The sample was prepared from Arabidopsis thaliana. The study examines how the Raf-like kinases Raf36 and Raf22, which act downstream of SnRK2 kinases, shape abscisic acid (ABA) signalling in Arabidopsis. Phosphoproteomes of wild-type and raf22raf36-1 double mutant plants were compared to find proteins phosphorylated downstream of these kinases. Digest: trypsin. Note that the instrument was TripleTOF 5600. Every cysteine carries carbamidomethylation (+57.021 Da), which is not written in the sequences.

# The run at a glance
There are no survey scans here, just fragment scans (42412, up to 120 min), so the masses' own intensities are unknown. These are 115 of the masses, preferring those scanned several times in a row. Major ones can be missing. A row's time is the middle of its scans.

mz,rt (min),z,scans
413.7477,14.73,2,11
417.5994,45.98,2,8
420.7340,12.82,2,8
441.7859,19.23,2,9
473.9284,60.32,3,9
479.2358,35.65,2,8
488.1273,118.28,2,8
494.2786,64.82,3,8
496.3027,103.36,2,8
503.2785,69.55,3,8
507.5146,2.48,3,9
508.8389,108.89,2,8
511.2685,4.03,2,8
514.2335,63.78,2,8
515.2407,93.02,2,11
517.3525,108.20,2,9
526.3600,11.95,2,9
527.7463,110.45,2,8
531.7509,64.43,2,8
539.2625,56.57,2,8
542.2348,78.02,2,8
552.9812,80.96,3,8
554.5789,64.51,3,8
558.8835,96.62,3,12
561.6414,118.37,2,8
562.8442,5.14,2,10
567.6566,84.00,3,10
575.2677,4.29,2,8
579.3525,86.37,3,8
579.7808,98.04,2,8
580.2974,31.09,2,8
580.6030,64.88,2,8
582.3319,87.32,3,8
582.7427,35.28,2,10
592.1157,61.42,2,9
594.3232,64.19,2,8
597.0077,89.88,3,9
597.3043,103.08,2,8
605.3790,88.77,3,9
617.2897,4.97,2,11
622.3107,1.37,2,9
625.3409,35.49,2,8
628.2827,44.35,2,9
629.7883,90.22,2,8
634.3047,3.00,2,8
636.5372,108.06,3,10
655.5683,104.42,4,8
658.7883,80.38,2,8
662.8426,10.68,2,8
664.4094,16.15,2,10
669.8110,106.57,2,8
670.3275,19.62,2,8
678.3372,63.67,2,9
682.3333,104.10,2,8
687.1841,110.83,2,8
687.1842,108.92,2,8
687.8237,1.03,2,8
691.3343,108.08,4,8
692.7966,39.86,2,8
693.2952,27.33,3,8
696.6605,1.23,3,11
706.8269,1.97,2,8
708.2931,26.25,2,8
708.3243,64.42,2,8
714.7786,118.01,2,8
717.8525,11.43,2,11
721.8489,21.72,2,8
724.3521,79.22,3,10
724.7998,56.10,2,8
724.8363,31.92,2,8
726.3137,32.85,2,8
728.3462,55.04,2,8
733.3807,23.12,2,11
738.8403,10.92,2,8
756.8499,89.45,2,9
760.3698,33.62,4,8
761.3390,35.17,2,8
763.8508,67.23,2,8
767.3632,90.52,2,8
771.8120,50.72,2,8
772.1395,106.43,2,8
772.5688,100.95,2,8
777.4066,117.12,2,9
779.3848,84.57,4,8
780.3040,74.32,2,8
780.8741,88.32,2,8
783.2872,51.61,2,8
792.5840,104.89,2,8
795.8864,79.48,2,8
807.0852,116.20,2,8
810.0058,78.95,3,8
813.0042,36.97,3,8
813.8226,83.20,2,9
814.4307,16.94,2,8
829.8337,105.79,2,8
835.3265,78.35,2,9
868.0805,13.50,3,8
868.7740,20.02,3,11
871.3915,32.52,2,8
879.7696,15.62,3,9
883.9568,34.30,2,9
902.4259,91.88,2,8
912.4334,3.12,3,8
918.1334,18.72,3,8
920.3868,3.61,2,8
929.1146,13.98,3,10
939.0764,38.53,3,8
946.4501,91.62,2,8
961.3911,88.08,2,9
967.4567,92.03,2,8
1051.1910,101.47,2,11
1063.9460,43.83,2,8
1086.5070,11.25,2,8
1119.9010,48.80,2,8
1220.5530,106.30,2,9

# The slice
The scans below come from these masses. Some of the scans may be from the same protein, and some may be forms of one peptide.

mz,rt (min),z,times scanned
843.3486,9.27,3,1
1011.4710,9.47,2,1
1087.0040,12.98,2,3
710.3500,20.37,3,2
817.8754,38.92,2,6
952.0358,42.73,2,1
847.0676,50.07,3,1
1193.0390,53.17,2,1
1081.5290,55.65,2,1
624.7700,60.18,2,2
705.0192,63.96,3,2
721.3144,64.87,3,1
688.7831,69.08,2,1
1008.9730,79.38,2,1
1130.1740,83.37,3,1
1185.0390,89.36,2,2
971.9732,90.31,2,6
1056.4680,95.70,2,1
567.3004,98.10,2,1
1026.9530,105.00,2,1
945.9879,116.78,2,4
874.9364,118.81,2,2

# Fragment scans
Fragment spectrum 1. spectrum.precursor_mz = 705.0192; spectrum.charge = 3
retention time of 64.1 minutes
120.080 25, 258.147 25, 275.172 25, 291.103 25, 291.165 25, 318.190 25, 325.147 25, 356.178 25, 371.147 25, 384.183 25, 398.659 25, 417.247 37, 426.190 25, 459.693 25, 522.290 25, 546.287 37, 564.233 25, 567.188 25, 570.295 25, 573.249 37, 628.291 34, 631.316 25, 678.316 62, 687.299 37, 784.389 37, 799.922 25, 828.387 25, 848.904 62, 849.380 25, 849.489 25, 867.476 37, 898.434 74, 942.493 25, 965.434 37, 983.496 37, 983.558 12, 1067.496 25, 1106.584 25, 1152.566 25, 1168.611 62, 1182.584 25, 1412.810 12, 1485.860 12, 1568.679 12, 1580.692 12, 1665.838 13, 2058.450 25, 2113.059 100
Sequences that fit:
1) FGIVEGLMTTVHSIT[+79.9663]ATQK (confidence 55%)
2) FGIVEGLMTTVHSITAT[+79.9663]QK (confidence 35%)
3) FGIVEGLMTTVHS[+79.9663]ITATQK (confidence 5%)
The fragments leave the site open.
Source protein: Glyceraldehyde-3-phosphate dehydrogenase GAPC2, cytosolic (GAPC2, Q9FX54) (or a close relative)
Annotated peaks (first sequence):
2113.059 p
898.434 y16²⁺
848.904 y15²⁺
1168.611 y11-H3PO4
417.247 b4
546.287 b5
784.389 y14²⁺
867.476 y8-H3PO4
965.434 y8
983.496 y18²⁺
628.291 y5
120.080 immonium F
258.147 y2-NH3
275.172 y2
318.190 b3
799.922 y15-H3PO4²⁺
828.387 y7
1412.810 y13-H3PO4

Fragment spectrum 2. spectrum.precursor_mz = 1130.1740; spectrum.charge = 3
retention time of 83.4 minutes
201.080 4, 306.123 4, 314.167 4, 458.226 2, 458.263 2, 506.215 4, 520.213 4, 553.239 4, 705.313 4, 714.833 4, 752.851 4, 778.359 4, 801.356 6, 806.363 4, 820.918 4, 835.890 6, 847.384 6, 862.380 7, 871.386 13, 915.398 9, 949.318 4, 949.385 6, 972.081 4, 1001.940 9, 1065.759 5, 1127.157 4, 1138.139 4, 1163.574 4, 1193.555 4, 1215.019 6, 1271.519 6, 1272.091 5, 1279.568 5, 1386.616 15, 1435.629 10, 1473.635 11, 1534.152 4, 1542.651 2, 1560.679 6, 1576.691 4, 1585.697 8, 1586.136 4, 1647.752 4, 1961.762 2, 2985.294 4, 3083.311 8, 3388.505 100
Sequences that fit:
1) HESKPSDETSESLQDASSSPEEALNNVDVSEA (confidence 90%)
Source protein: hypothetical protein (AT9943_LOCUS14067, A0A7G2ESL0)
Annotated peaks:
1386.616 y13
871.386 b16²⁺
1473.635 y14
1001.940 b19²⁺
3083.311 b29
1585.697 b30²⁺
862.380 b16-H2O²⁺
835.890 b15²⁺
847.384 y8
949.385 b18-H2O²⁺
1215.019 b23²⁺
1271.519 b24²⁺
1560.679 y15
201.080 y2-H2O
306.123 y3
314.167 int. EAL
506.215 b9²⁺
520.213 y5
705.313 b13-H2O²⁺
778.359 b14²⁺
1576.691 b30-H2O²⁺
1647.752 y16
1542.651 y15-H2O
458.226 int. ESLQ

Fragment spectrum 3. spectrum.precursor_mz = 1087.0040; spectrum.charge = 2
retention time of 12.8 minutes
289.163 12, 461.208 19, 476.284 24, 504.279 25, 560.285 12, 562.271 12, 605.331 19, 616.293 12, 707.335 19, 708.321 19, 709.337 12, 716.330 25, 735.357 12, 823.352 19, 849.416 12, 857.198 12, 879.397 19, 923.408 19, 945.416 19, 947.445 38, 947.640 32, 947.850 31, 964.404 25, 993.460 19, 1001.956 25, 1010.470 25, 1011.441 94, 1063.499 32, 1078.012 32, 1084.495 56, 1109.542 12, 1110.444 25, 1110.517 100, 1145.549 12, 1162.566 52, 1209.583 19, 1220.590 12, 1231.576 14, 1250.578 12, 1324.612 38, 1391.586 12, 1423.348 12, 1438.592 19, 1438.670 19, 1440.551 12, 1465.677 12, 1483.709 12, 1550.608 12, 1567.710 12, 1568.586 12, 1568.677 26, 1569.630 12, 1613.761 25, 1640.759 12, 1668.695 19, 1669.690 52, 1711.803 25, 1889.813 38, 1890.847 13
Sequences that fit: unidentified

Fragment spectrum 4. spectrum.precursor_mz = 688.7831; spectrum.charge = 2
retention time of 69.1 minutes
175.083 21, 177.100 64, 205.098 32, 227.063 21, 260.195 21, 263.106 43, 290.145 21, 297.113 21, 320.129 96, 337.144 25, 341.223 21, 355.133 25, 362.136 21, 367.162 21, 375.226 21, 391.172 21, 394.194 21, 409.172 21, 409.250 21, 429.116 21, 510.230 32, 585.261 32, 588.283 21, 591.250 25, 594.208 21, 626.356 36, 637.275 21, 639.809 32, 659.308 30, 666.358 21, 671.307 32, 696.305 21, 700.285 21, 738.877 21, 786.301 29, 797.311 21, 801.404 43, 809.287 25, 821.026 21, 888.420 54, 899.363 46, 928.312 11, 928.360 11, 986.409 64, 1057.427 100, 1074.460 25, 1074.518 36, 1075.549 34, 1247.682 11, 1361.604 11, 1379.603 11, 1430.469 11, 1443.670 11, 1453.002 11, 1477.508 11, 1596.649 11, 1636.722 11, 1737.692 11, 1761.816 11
Sequences that fit:
1) GFDASLS[+79.9663]EDDIK (confidence 99%)
Source protein: Nucleolin 1 (NUCL1, Q9FVQ1)
Annotated peaks:
1057.427 y9
320.129 b3
177.100 a2
986.409 y8
888.420 y8-H3PO4
899.363 y7
263.106 int. FD
801.404 y7-H3PO4
1074.518 y10-H3PO4
205.098 b2
639.809 p-H3PO4²⁺
786.301 y6
260.195 y2
375.226 y3
391.172 b4

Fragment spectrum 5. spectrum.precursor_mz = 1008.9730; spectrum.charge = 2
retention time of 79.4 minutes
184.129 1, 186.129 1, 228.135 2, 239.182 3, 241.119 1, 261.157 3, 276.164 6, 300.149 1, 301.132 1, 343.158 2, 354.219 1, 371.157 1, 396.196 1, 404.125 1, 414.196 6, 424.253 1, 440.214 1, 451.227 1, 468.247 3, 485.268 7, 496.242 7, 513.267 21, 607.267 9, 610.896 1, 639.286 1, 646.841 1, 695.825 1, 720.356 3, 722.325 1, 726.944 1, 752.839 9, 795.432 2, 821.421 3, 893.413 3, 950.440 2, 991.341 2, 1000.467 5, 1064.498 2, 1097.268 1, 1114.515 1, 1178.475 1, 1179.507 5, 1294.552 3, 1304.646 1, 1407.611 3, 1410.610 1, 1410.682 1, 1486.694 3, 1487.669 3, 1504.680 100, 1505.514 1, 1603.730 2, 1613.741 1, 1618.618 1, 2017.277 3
Sequences that fit:
1) ADLNVPLDDNQ[+0.9840]TITDDTR (confidence 90%)
2) ADLNVPLDDN[+0.9840]QTITDDTR (confidence 10%)
The fragments leave the site open.
Source protein: Phosphoglycerate kinase 1, chloroplastic (PGK1, Q9LD57)
Annotated peaks (first sequence):
1504.680 y13
513.267 b5
752.839 y13²⁺
607.267 y5
485.268 a5
496.242 b5-NH3
414.196 b4
276.164 y2
1000.467 p-NH3²⁺
1179.507 y10
1486.694 y13-H2O
1294.552 y11
1407.611 y12
1487.669 y13-NH3
720.356 y6
821.421 y7
228.135 int. LN
343.158 int. DLN
950.440 y8
1064.498 y9
1603.730 y14
300.149 b3
396.196 b4-H2O
424.253 int. LNVP
639.286 y11-NH3²⁺
695.825 y12-NH3²⁺
1410.682 b13

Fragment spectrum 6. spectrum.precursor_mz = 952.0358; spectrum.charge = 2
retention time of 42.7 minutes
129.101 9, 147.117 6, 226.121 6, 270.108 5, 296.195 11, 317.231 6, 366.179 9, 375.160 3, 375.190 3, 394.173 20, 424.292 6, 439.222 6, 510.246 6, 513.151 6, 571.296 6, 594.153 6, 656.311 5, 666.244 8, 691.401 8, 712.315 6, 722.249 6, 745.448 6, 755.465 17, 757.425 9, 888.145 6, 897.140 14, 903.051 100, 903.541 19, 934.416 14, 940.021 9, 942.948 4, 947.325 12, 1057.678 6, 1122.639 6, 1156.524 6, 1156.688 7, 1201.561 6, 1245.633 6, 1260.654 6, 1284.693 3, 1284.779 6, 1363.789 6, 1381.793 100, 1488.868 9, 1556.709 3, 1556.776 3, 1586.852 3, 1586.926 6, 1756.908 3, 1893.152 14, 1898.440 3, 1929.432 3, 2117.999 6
Sequences that fit:
1) S[+79.9663]IIKPQVNVVTIVDGLK (confidence 90%)
Source protein: EH domain-containing protein 2 (EHD2, B3LF48)
Annotated peaks:
903.051 p-H3PO4²⁺
1381.793 y13
394.173 b3
903.541 p-H3PO4²⁺ M+1
755.465 y14²⁺
296.195 b3-H3PO4
129.101 y1-H2O
366.179 a3
1488.868 b14-H3PO4
691.401 y13²⁺
1156.688 y11
147.117 y1
226.121 int. PQ
424.292 b4-H3PO4
571.296 b10-NH3²⁺
745.448 y7
1284.779 y12
1363.789 y13-H2O
1586.852 b14
1756.908 b16

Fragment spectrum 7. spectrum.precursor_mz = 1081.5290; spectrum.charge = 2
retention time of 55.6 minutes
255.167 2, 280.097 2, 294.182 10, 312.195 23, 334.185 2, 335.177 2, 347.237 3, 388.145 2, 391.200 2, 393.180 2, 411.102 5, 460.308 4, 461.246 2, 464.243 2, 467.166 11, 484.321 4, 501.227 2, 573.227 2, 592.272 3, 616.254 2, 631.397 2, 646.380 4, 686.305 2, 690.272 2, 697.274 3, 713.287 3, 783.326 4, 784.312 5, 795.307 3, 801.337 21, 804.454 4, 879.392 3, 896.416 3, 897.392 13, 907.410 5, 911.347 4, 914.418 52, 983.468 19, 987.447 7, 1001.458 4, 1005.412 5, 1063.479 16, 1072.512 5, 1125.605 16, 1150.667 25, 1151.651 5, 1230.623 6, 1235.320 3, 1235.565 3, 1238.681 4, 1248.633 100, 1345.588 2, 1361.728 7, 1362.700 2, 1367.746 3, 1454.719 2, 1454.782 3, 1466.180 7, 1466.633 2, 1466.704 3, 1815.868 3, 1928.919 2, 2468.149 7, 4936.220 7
Sequences that fit:
1) DIQGSDNAIPLS[+79.9663]PQWLLSK (confidence 90%)
Source protein: Protein ESSENTIAL FOR POTEXVIRUS ACCUMULATION 1 (EXA1, Q9FMM3)
Annotated peaks:
1248.633 y10
914.418 b9
1150.667 y10-H3PO4
801.337 b8
897.392 b9-NH3
1361.728 y11
1230.623 y10-H2O
784.312 b8-NH3
1072.512 p-H2O²⁺
460.308 y4
646.380 y5
783.326 b8-H2O
896.416 b9-H2O
713.287 b7-NH3
347.237 y3
1815.868 b16
388.145 int. QGSD
501.227 b5
616.254 b6
1928.919 b17

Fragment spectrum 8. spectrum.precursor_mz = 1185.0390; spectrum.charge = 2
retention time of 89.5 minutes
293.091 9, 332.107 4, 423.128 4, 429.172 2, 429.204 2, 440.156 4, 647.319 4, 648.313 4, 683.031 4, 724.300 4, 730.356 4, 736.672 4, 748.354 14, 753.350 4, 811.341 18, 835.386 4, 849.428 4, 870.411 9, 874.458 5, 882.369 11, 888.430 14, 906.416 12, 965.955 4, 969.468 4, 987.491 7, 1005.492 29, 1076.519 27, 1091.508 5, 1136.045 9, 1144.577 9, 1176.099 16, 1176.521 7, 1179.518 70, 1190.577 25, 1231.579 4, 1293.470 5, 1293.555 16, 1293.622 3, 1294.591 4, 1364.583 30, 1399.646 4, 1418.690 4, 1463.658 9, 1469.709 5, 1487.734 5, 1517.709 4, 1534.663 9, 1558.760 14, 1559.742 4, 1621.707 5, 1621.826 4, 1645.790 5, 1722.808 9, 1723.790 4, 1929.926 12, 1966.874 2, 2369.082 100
Sequences that fit:
1) DLSSMLTSAVANPEAASGNIFNC (confidence 99%)
Source protein: Chloroplast stem-loop binding protein of 41 kDa a, chloroplastic (CSP41A, Q9LYA9)
Annotated peaks:
2369.082 p
1179.518 y11
1364.583 y13
1005.492 b10
1076.519 b11
1190.577 b12
811.341 y7
1293.555 y12
748.354 b7
888.430 b9-H2O
1558.760 b16
906.416 b9
1929.926 b20
882.369 y8
293.091 y2
1463.658 y14
1534.663 y15
1722.808 y17
1176.521 p-NH3²⁺
987.491 b10-H2O
1621.707 y16
1469.709 b15-H2O
1487.734 b15
1645.790 b17
835.386 b8
730.356 b7-H2O
423.128 y3-NH3
440.156 y3
647.319 b6
724.300 y6
1399.646 b14-NH3
1517.709 y15-NH3
1559.742 b16 M+1
1723.790 y17 M+1
1966.874 y19

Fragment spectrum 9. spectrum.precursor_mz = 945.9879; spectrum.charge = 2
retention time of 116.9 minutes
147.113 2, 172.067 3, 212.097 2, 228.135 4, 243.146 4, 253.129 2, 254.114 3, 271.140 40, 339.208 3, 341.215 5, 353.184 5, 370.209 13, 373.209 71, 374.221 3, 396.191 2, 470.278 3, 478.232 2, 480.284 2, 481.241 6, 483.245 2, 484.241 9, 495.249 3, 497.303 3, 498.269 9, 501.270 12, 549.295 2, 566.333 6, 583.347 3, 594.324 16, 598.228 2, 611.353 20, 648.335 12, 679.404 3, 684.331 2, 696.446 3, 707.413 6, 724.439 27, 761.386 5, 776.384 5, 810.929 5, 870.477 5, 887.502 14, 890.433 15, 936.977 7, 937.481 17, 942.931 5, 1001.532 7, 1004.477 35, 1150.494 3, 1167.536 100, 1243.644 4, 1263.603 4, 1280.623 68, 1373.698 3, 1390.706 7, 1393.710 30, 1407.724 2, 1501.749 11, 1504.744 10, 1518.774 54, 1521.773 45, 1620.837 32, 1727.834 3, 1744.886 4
Sequences that fit:
1) NGVVQLIYNNQFQPEK (confidence 99%)
Source protein: Peroxiredoxin Q, chloroplastic (PRXQ, Q9LU86)
Annotated peaks:
1167.536 y9
373.209 y3
1280.623 y10
1518.774 b13
1521.773 y12
271.140 b3
1004.477 y8
1620.837 y13
1393.710 y11
724.439 b7
611.353 b6
937.481 p-NH3²⁺
594.324 b6-NH3
890.433 y7
887.502 b8
370.209 b4
648.335 y5
501.270 y4
1501.749 b13-NH3
1504.744 y12-NH3
484.241 y4-NH3
498.269 b5
1390.706 b12
1001.532 b9
936.977 p-H2O²⁺
707.413 b7-NH3
481.241 b5-NH3
341.215 int. VQL
870.477 b8-NH3
353.184 b4-NH3
761.386 y12²⁺
776.384 y6
810.929 y13²⁺
228.135 int. VQ
243.146 a3
1243.644 b11
1744.886 b15
1263.603 y10-NH3
583.347 a6
1373.698 b12-NH3
470.278 a5
172.067 b2
1150.494 y9-NH3
254.114 b3-NH3
696.446 a7
1727.834 b15-NH3
147.113 y1
253.129 b3-H2O

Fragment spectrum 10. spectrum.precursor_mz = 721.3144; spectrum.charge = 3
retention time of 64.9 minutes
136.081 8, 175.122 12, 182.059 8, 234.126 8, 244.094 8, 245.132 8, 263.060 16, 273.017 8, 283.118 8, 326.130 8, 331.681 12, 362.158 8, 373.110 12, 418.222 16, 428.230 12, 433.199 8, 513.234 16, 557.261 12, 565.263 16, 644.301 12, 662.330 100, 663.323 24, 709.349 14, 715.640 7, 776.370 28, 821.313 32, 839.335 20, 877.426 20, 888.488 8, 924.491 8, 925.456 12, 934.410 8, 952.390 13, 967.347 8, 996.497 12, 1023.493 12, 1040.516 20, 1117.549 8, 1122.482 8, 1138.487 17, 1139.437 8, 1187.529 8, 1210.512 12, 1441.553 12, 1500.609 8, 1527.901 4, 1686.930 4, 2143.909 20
Sequences that fit:
1) RTTS[+79.9663]EPSLADM[+15.9949]TNPFGGER (confidence 55%)
2) RTT[+79.9663]SEPSLADM[+15.9949]TNPFGGER (confidence 20%)
3) RT[+79.9663]TSEPSLADM[+15.9949]TNPFGGER (confidence 20%)
The fragments leave the site open.
Source protein: SNAP25 homologous protein SNAP33 (SNAP33, Q9S7P9)
Annotated peaks (first sequence):
662.330 y6
821.313 b7-H2O
776.370 y7
663.323 y6 M+1
839.335 b7
877.426 y8
1040.516 b10-H3PO4
1138.487 b10
565.263 y5
952.390 b8
644.301 y6-H2O
175.122 y1
428.230 b4-H3PO4
557.261 b5-H3PO4
925.456 b9-H3PO4
1210.512 y11
244.094 int. GGE
245.132 int. PF
934.410 b8-H2O
1122.482 y10-NH3
1139.437 y10
1187.529 b11-H3PO4
1500.609 b13
715.640 p-NH3³⁺

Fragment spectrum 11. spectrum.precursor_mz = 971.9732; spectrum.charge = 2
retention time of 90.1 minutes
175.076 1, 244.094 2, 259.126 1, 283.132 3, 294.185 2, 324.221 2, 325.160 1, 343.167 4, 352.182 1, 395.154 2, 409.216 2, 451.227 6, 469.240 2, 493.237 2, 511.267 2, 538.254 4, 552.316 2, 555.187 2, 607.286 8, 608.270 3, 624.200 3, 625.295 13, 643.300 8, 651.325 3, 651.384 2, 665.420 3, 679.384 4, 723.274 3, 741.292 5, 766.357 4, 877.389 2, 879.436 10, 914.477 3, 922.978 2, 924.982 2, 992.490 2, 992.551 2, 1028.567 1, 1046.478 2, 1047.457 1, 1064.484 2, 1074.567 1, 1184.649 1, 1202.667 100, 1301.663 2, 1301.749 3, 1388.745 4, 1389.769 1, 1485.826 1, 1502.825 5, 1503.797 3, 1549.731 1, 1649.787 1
Sequences that fit:
1) SSS[+79.9663]VNSVPLILDIEDFK (confidence 60%)
2) S[+79.9663]SSVNSVPLILDIEDFK (confidence 20%)
3) SS[+79.9663]SVNSVPLILDIEDFK (confidence 20%)
The fragments leave the site open.
Source protein: Exocyst complex component SEC10a (SEC10a, X5JA13) (or a close relative)
Annotated peaks (first sequence):
1202.667 y10
879.436 y7
643.300 b7-H3PO4
1502.825 y13
741.292 b7
1388.745 y12
343.167 b4-H3PO4
538.254 y4
766.357 y6
624.200 b6-H2O
723.274 b7-H2O
651.325 y5
1301.749 y11
992.551 y8
922.978 p-H3PO4²⁺
555.187 b5
651.384 y11²⁺
244.094 b3-H3PO4
294.185 y2
409.216 y3
1046.478 b10-H2O
1064.484 b10
175.076 b2
1047.457 b10-NH3
1184.649 y10-H2O
1389.769 y12 M+1
1485.826 y13-NH3
1649.787 b15

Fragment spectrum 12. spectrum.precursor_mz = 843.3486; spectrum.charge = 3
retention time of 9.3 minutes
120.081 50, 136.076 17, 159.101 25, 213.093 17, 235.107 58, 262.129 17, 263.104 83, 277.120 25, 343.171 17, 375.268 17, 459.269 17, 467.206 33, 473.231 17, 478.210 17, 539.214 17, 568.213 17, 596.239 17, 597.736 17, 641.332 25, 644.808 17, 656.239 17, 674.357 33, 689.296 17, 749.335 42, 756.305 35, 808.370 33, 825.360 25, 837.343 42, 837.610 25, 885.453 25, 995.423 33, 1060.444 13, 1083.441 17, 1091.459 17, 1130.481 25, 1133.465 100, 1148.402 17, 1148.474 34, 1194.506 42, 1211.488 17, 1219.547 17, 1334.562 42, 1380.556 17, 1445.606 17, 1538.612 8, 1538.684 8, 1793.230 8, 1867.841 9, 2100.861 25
Sequences that fit:
1) DFFETSDHSQWGTFSDYTDDK (confidence 90%)
Source protein: 4-alpha-glucanotransferase DPE2 (DPE2, Q8RXD9)
Annotated peaks:
1133.465 y19²⁺
263.104 b2
235.107 a2
120.081 immonium F
837.343 p-H2O³⁺
1194.506 b10
1334.562 y11
756.305 y6
1148.474 y10
995.423 y17²⁺
277.120 int. FE
1130.481 y10-H2O
2100.861 y18-H2O
136.076 immonium Y
478.210 y4
539.214 b4
597.736 b10²⁺
1091.459 y9
1380.556 b11
1445.606 y12-NH3
1538.612 b13

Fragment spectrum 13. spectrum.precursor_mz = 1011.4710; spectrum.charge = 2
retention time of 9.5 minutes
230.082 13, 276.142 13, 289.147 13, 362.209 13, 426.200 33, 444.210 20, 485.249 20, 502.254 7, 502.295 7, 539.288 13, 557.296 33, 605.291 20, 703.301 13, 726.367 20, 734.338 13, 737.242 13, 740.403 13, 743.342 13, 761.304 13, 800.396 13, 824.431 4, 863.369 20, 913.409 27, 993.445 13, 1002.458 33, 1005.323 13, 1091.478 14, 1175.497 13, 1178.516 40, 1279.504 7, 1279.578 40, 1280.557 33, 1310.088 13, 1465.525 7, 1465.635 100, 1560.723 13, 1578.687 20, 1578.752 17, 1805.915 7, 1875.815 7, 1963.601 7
Sequences that fit:
1) DNLTLWTSDLEEGGEQSK (confidence 99%)
Source protein: 14-3-3-like protein GF14 omicron (GRF11, Q9S9Z8)
Annotated peaks:
1465.635 y13
1279.578 y12
1178.516 y11
557.296 b5
426.200 b4-H2O
1002.458 p-H2O²⁺
913.409 b8-H2O
444.210 b4
605.291 y6
726.367 b6-NH3
863.369 y8
1578.752 y14
1091.478 y10
230.082 b2
362.209 y3
539.288 b5-H2O
734.338 y7
1560.723 y14-H2O
1875.815 b17

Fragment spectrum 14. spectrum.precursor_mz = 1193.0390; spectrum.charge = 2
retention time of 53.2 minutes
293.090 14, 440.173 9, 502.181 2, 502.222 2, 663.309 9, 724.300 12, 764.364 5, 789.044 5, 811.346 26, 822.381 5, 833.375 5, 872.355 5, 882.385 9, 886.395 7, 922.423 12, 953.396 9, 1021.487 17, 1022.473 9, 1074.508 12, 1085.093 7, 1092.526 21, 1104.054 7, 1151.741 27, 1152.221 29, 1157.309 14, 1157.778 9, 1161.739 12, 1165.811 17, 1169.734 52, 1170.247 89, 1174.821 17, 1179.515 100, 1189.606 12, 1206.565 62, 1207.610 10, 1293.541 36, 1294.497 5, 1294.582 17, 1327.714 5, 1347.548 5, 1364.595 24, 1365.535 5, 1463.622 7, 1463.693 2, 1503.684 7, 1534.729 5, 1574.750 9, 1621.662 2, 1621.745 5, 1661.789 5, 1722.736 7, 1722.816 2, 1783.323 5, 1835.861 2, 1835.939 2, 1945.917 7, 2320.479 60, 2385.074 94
Against scan 8, the neutral mass is about 16.00 Da heavier. Recurring here: scan 8's y2, y6, y7, y8, y11, y12 and y13. Shifted by that mass: that scan's b6 to 663.309, b7 to 764.364, b9 to 922.423, b10 to 1021.487, b11 to 1092.526.
Sequences that fit:
1) DLSSM[+15.9949]LTSAVANPEAASGNIFNC (confidence 99%)
Source protein: Chloroplast stem-loop binding protein of 41 kDa a, chloroplastic (CSP41A, Q9LYA9)
Annotated peaks:
1179.515 y11
2385.074 p
1206.565 b12
1293.541 y12
811.346 y7
1364.595 y13
1092.526 b11
1021.487 b10
293.090 y2
724.300 y6
922.423 b9
1074.508 b11-H2O
953.396 y9
663.309 b6
882.385 y8
1022.473 b10 M+1
1574.750 b16
440.173 y3
1503.684 b15
1722.736 y17
1945.917 b20
764.364 b7
833.375 b8-H2O
1347.548 y13-NH3
1534.729 y15
1621.745 y16
1661.789 b17
1463.693 y14
1835.861 y18

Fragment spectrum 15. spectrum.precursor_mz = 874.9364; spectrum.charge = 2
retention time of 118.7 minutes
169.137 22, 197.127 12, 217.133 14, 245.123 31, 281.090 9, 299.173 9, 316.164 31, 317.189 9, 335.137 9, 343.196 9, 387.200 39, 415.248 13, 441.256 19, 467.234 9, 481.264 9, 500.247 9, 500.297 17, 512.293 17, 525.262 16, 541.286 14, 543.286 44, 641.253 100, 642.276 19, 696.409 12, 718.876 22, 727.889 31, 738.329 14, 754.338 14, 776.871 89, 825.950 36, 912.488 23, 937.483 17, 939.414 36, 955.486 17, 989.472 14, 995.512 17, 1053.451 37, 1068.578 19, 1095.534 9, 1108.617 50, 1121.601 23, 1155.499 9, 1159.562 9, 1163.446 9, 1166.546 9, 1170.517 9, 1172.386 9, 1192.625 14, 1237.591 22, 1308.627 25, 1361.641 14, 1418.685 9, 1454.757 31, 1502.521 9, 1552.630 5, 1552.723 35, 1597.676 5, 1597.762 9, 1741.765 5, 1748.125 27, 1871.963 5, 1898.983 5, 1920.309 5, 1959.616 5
Sequences that fit:
1) PVPFAAINANLPETS[+79.9663]K (confidence 85%)
2) PVPFAAINANLPET[+79.9663]SK (confidence 15%)
The fragments leave the site open.
Source protein: Uncharacterized protein (AN1_LOCUS1855, A0A654EBN1)
Annotated peaks (first sequence):
641.253 y5
776.871 y14²⁺
1108.617 b11
543.286 y5-H3PO4
387.200 int. PFAA
1053.451 y9
825.950 p-H3PO4²⁺
939.414 y8
1552.723 y14
316.164 int. PFA
727.889 y14-H3PO4²⁺
1454.757 y14-H3PO4
1308.627 y12
169.137 a2
1237.591 y11
1068.578 y10-H3PO4
441.256 b4
512.293 b5
955.486 y9-H3PO4
995.512 b10
754.338 y6
197.127 b2
696.409 b7
299.173 int. AIN
317.189 y3-H3PO4
1166.546 y10
1418.685 b14-NH3

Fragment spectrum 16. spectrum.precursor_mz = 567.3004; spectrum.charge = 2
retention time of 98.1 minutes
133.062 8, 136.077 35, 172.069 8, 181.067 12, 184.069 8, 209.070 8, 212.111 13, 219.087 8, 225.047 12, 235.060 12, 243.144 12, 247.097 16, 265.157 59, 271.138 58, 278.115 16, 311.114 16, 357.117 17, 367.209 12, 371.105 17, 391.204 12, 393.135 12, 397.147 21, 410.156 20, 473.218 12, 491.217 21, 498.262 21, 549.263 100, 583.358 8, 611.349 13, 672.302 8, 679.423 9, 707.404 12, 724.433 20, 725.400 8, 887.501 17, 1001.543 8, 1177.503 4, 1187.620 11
Compared with scan 9, the neutral mass is about 757.38 Da lighter. The peaks in common include that scan's b2, b3, b5, b6, b7, b8 and b9. Moved by the same mass: that scan's y7 to 133.062 (y1 here), y8 to 247.097 (y2 here), y9 to 410.156 (y3 here).
Sequences that fit:
1) NGVVQLIYNN (confidence 99%)
Source protein: Peroxiredoxin Q, chloroplastic (PRXQ, Q9LU86)
Annotated peaks:
271.138 b3
136.077 immonium Y
498.262 b5
410.156 y3
724.433 b7
887.501 b8
247.097 y2
611.349 b6
243.144 a3
393.135 y3-NH3
707.404 b7-NH3
133.062 y1
172.069 b2
583.358 a6
1001.543 b9

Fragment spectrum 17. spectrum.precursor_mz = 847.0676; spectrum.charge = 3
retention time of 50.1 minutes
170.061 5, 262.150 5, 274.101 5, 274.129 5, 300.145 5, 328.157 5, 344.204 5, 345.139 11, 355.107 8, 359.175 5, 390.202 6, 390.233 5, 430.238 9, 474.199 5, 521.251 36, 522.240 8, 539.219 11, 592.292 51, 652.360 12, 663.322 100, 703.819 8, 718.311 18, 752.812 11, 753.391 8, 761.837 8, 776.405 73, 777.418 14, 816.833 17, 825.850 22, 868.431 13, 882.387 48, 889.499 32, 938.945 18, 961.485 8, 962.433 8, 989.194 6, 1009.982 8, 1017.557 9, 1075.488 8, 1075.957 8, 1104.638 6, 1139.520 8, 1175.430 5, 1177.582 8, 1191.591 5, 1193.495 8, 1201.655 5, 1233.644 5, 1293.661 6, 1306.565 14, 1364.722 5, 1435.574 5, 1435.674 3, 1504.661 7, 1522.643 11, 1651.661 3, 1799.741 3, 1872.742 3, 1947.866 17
Sequences that fit:
1) DGEATT[+79.9663]PPKTDIESQILAAMQSR (confidence 75%)
2) DGEAT[+79.9663]TPPKTDIESQILAAMQSR (confidence 15%)
3) DGEATTPPKT[+79.9663]DIESQILAAMQSR (confidence 5%)
The fragments leave the site open.
Source protein: DNA ligase (At4g08310, Q9SUE9)
Annotated peaks (first sequence):
663.322 y6
776.405 y7
592.292 y5
882.387 b16²⁺
521.251 y4
889.499 y8
825.850 b15²⁺
938.945 b17²⁺
718.311 b13²⁺
816.833 b15-H2O²⁺
1947.866 b18
777.418 y7 M+1
1306.565 b12
345.139 int. ESQ
752.812 b14-H2O²⁺
1522.643 b14
1017.557 y9
761.837 b14²⁺
1009.982 b19²⁺
1075.488 b20²⁺
1139.520 b21²⁺
1193.495 b11
1504.661 b14-H2O
390.202 y3
1435.574 b13
262.150 y2
274.101 a3
474.199 b5
1175.430 b11-H2O
1233.644 y11

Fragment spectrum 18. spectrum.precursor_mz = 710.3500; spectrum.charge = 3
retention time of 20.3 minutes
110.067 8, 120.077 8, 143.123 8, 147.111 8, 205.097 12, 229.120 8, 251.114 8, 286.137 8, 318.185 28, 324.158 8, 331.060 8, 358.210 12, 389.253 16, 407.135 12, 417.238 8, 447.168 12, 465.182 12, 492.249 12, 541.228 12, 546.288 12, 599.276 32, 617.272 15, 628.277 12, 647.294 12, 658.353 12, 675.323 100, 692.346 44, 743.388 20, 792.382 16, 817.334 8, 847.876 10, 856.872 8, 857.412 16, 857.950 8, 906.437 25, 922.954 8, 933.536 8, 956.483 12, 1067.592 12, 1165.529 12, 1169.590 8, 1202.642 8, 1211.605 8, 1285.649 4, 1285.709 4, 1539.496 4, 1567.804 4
Sequences that fit:
1) FGIVEGLM[+15.9949]TTVHSITAT[+79.9663]QK (confidence 70%)
2) FGIVEGLM[+15.9949]TTVHSIT[+79.9663]ATQK (confidence 15%)
3) FGIVEGLM[+15.9949]TTVHS[+79.9663]ITATQK (confidence 10%)
The fragments leave the site open.
Source protein: Glyceraldehyde-3-phosphate dehydrogenase GAPC2, cytosolic (GAPC2, Q9FX54) (or a close relative)
Annotated peaks (first sequence):
318.185 b3
906.437 y16²⁺
743.388 y14-H3PO4²⁺
389.253 a4
792.382 y14²⁺
857.412 y16-H3PO4²⁺
205.097 b2
358.210 y3-H3PO4
546.288 b5
628.277 y5
658.353 y12-H3PO4²⁺
1067.592 y10-H3PO4
1165.529 y10
847.876 y15-H2O²⁺
120.077 a1
147.111 y1
286.137 int. VEG
417.238 b4
856.872 y15²⁺

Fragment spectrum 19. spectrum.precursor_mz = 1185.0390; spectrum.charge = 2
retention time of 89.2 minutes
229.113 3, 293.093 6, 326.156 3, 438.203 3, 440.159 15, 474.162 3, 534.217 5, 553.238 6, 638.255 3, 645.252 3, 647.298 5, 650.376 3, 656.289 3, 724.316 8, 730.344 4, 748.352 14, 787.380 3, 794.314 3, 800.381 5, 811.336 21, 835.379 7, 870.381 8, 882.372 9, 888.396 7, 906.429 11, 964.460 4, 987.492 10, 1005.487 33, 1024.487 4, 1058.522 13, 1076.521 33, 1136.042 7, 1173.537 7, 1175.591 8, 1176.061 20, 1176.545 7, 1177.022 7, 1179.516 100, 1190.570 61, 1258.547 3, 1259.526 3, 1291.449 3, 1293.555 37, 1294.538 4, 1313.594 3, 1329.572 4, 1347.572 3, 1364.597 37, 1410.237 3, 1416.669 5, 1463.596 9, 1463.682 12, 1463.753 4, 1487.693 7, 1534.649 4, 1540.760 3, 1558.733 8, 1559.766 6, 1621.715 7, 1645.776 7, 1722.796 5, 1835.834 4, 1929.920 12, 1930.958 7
Same precursor as scan 8 and at about the same time. The peaks in common include that scan's y8, y11, y12, y13, y14, y15, y16 and y17.
Sequences that fit:
1) DLSSMLTSAVANPEAASGNIFNC (confidence 99%)
Source protein: Chloroplast stem-loop binding protein of 41 kDa a, chloroplastic (CSP41A, Q9LYA9)
Annotated peaks:
1179.516 y11
1190.570 b12
1364.597 y13
1293.555 y12
1076.521 b11
1005.487 b10
811.336 y7
1176.061 p-H2O²⁺
440.159 y3
748.352 b7
1058.522 b11-H2O
1929.920 b20
1463.682 y14
906.429 b9
987.492 b10-H2O
882.372 y8
724.316 y6
1558.733 b16
835.379 b8
888.396 b9-H2O
1173.537 b12-NH3
1176.545 p-NH3²⁺
1487.693 b15
1645.776 b17
1621.715 y16
293.093 y2
553.238 y4
647.298 b6
1722.796 y17
534.217 b5
1416.669 b14
1534.649 y15
730.344 b7-H2O
1294.538 y12 M+1
1835.834 y18
1540.760 b16-H2O
229.113 b2
794.314 y7-NH3
1347.572 y13-NH3

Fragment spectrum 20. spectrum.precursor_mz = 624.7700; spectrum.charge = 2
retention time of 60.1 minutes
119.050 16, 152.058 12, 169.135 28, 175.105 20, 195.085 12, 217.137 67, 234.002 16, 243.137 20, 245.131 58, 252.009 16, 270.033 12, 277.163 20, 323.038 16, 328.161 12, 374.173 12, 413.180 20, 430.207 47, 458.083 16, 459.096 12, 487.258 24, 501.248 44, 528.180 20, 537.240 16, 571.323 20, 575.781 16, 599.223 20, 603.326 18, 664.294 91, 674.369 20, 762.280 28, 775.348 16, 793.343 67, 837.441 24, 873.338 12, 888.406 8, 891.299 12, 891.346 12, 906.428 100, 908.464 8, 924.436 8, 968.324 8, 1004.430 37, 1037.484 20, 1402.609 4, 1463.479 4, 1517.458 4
Sequences that fit:
1) LMLEYAGS[+79.9663]ER (confidence 99%)
Source protein: Protein CHUP1, chloroplastic (CHUP1, Q9LI74)
Annotated peaks:
906.428 y8-H3PO4
664.294 y6-H3PO4
217.137 a2
793.343 y7-H3PO4
245.131 b2
430.207 y4-H3PO4
501.248 y5-H3PO4
762.280 y6
487.258 b4
599.223 y5
243.137 int. LE
528.180 y4
1037.484 y9-H3PO4
537.240 int. MLEY
575.781 p-H3PO4²⁺
374.173 int. MLE

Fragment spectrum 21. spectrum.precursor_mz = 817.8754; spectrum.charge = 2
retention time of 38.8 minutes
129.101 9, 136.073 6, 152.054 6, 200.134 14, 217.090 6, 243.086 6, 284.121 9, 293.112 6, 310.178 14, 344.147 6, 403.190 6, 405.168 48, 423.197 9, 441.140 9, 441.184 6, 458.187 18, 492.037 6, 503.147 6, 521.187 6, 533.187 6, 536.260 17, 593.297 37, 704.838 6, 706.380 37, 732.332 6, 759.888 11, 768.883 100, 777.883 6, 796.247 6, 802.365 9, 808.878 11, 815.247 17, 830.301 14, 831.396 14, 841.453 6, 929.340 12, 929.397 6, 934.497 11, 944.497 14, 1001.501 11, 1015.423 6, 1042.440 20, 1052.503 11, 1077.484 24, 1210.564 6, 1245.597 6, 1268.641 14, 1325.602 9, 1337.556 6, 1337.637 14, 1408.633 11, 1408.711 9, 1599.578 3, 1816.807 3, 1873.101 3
Sequences that fit:
1) KAS[+79.9663]GNYEVLGPEYK (confidence 99%)
Source protein: Uncharacterized protein (AN1_LOCUS1855, A0A654EBN1)
Annotated peaks:
768.883 p-H3PO4²⁺
593.297 y5
706.380 y6
1042.440 b9
536.260 y4
200.134 b2
310.178 y2
830.301 b7
831.396 b8-H3PO4
944.497 b9-H3PO4
1268.641 y11
1337.637 y12-H3PO4
934.497 y8
808.878 p-H2O²⁺
1001.501 b10-H3PO4
1408.711 y13-H3PO4
129.101 y1-H2O
284.121 int. GPE
1325.602 b12
929.397 b8
732.332 b7-H3PO4
293.112 int. YE
521.187 b5-NH3
704.838 y13-H3PO4²⁺

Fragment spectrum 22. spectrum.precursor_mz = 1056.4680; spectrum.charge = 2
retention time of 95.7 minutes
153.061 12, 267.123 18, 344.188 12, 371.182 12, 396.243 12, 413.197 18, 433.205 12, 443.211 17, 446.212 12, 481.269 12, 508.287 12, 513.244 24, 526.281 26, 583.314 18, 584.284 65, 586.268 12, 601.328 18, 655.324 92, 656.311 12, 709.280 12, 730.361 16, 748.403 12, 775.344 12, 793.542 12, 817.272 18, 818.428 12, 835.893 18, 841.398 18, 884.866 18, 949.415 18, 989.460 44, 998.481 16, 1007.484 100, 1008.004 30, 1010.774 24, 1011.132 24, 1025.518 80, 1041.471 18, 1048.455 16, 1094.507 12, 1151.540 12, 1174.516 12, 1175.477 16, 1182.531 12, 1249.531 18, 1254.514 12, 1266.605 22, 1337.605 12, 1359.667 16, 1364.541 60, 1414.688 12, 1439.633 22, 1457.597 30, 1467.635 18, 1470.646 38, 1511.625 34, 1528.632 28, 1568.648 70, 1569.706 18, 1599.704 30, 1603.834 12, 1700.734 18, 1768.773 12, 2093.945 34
Sequences that fit:
1) TLESLGFDGS[+79.9663]PSSVAATQQH (confidence 95%)
Source protein: AT-hook motif nuclear-localized protein 13 (AHL13, Q940I0)
Annotated peaks:
1007.484 p-H3PO4²⁺
655.324 y6
1025.518 y10
1568.648 y15
584.284 y5
1364.541 y13
989.460 b10-H3PO4
1470.646 y15-H3PO4
1511.625 y14
1599.704 b16
1457.597 b14
1528.632 b15
526.281 b5-H2O
513.244 y4
1266.605 y13-H3PO4
1439.633 b14-H2O
413.197 b4-H2O
583.314 b6-H2O
601.328 b6
835.893 y17-H3PO4²⁺
841.398 y8
884.866 y17²⁺
949.415 y18²⁺
1249.531 y12
1700.734 b17
730.361 b7-H2O
1175.477 y11-NH3
1359.667 b14-H3PO4
1768.773 y17
344.188 b3
433.205 int. LGFD
748.403 b7
1094.507 y11-H3PO4
1151.540 y12-H3PO4
1174.516 y11-H2O

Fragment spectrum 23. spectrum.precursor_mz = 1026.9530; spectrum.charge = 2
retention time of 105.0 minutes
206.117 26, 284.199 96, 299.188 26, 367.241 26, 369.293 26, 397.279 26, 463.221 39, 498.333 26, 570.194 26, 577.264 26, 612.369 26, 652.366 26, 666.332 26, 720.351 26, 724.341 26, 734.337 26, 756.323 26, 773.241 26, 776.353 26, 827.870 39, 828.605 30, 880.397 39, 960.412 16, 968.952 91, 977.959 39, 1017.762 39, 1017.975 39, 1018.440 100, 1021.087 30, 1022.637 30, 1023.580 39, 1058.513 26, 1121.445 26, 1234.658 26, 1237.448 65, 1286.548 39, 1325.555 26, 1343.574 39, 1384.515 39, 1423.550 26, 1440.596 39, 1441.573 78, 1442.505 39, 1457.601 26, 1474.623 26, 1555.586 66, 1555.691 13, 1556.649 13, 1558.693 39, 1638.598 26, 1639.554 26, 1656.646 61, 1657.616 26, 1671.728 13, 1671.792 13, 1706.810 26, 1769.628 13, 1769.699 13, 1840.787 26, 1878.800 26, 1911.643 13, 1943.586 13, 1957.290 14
Sequences that fit:
1) VLALTNGFGDSSS[+79.9663]FNGSSGR (confidence 55%)
2) VLALTNGFGDSS[+79.9663]SFNGSSGR (confidence 30%)
3) VLALTNGFGDS[+79.9663]SSFNGSSGR (confidence 10%)
The fragments leave the site open.
Source protein: Hyccin (At5g64090, A0A178UFA2)
Annotated peaks (first sequence):
1018.440 p-NH3²⁺
284.199 b3
1441.573 y14
1555.586 y15
1237.448 y12
1656.646 y16
1017.975 p-H2O²⁺
463.221 y5
880.397 y9-H3PO4
977.959 p-H3PO4²⁺
1286.548 y13-H3PO4
1384.515 y13
1558.693 y16-H3PO4
1343.574 y14-H3PO4
369.293 a4
397.279 b4
498.333 b5
577.264 y6
612.369 b6
652.366 b7-NH3
724.341 y7
1058.513 b11-NH3
1423.550 y14-H2O
1457.601 y15-H3PO4
1638.598 y16-H2O
1639.554 y16-NH3
1840.787 y18
1878.800 b19
1671.728 y17-H3PO4
1769.699 y17

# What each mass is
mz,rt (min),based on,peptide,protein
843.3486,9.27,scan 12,DFFETSDHSQWGTFSDYTDDK,DPE2
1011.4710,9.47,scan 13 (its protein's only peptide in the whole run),DNLTLWTSDLEEGGEQSK,GRF11 (rests on one peptide)
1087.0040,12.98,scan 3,no label,-
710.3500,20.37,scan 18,FGIVEGLM[+15.9949]TTVHSITAT[+79.9663]QK (site uncertain),GAPC2 (or a close relative)
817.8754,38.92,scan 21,KAS[+79.9663]GNYEVLGPEYK,Uncharacterized protein (A0A654EBN1)
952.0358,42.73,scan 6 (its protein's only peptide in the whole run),S[+79.9663]IIKPQVNVVTIVDGLK,EHD2 (rests on one peptide)
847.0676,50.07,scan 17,DGEATT[+79.9663]PPKTDIESQILAAMQSR (site uncertain),DNA ligase (Q9SUE9)
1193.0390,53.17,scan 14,DLSSM[+15.9949]LTSAVANPEAASGNIFNC,CSP41A
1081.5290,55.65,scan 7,DIQGSDNAIPLS[+79.9663]PQWLLSK,EXA1
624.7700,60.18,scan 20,LMLEYAGS[+79.9663]ER,CHUP1
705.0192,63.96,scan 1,FGIVEGLMTTVHSIT[+79.9663]ATQK (site uncertain),GAPC2 (or a close relative)
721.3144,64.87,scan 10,RTTS[+79.9663]EPSLADM[+15.9949]TNPFGGER (site uncertain),SNAP33
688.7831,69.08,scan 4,GFDASLS[+79.9663]EDDIK,NUCL1
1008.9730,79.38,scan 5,ADLNVPLDDNQ[+0.9840]TITDDTR (site uncertain),PGK1
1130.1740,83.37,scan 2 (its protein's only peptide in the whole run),HESKPSDETSESLQDASSSPEEALNNVDVSEA,hypothetical protein (A0A7G2ESL0) (rests on one peptide)
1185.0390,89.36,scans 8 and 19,DLSSMLTSAVANPEAASGNIFNC,CSP41A
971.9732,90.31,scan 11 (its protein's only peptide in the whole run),SSS[+79.9663]VNSVPLILDIEDFK (site uncertain),SEC10a (or a close relative) (rests on one peptide)
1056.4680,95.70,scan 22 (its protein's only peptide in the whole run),TLESLGFDGS[+79.9663]PSSVAATQQH,AHL13 (rests on one peptide)
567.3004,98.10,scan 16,NGVVQLIYNN,PRXQ
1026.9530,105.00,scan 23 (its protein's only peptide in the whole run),VLALTNGFGDSSS[+79.9663]FNGSSGR (site uncertain),Hyccin (A0A178UFA2) (rests on one peptide)
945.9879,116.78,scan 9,NGVVQLIYNNQFQPEK,PRXQ
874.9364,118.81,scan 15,PVPFAAINANLPETS[+79.9663]K (site uncertain),Uncharacterized protein (A0A654EBN1)

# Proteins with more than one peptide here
- Scans 9 and 16: 2 peptides of Peroxiredoxin Q, chloroplastic (PRXQ, Q9LU86). These scans cover residues 189-204 of its 216 residues.
- Scans 15 and 21: 2 peptides of Uncharacterized protein (AN1_LOCUS1855, A0A654EBN1). These scans cover residues 320-333 and 361-376 of its 958 residues.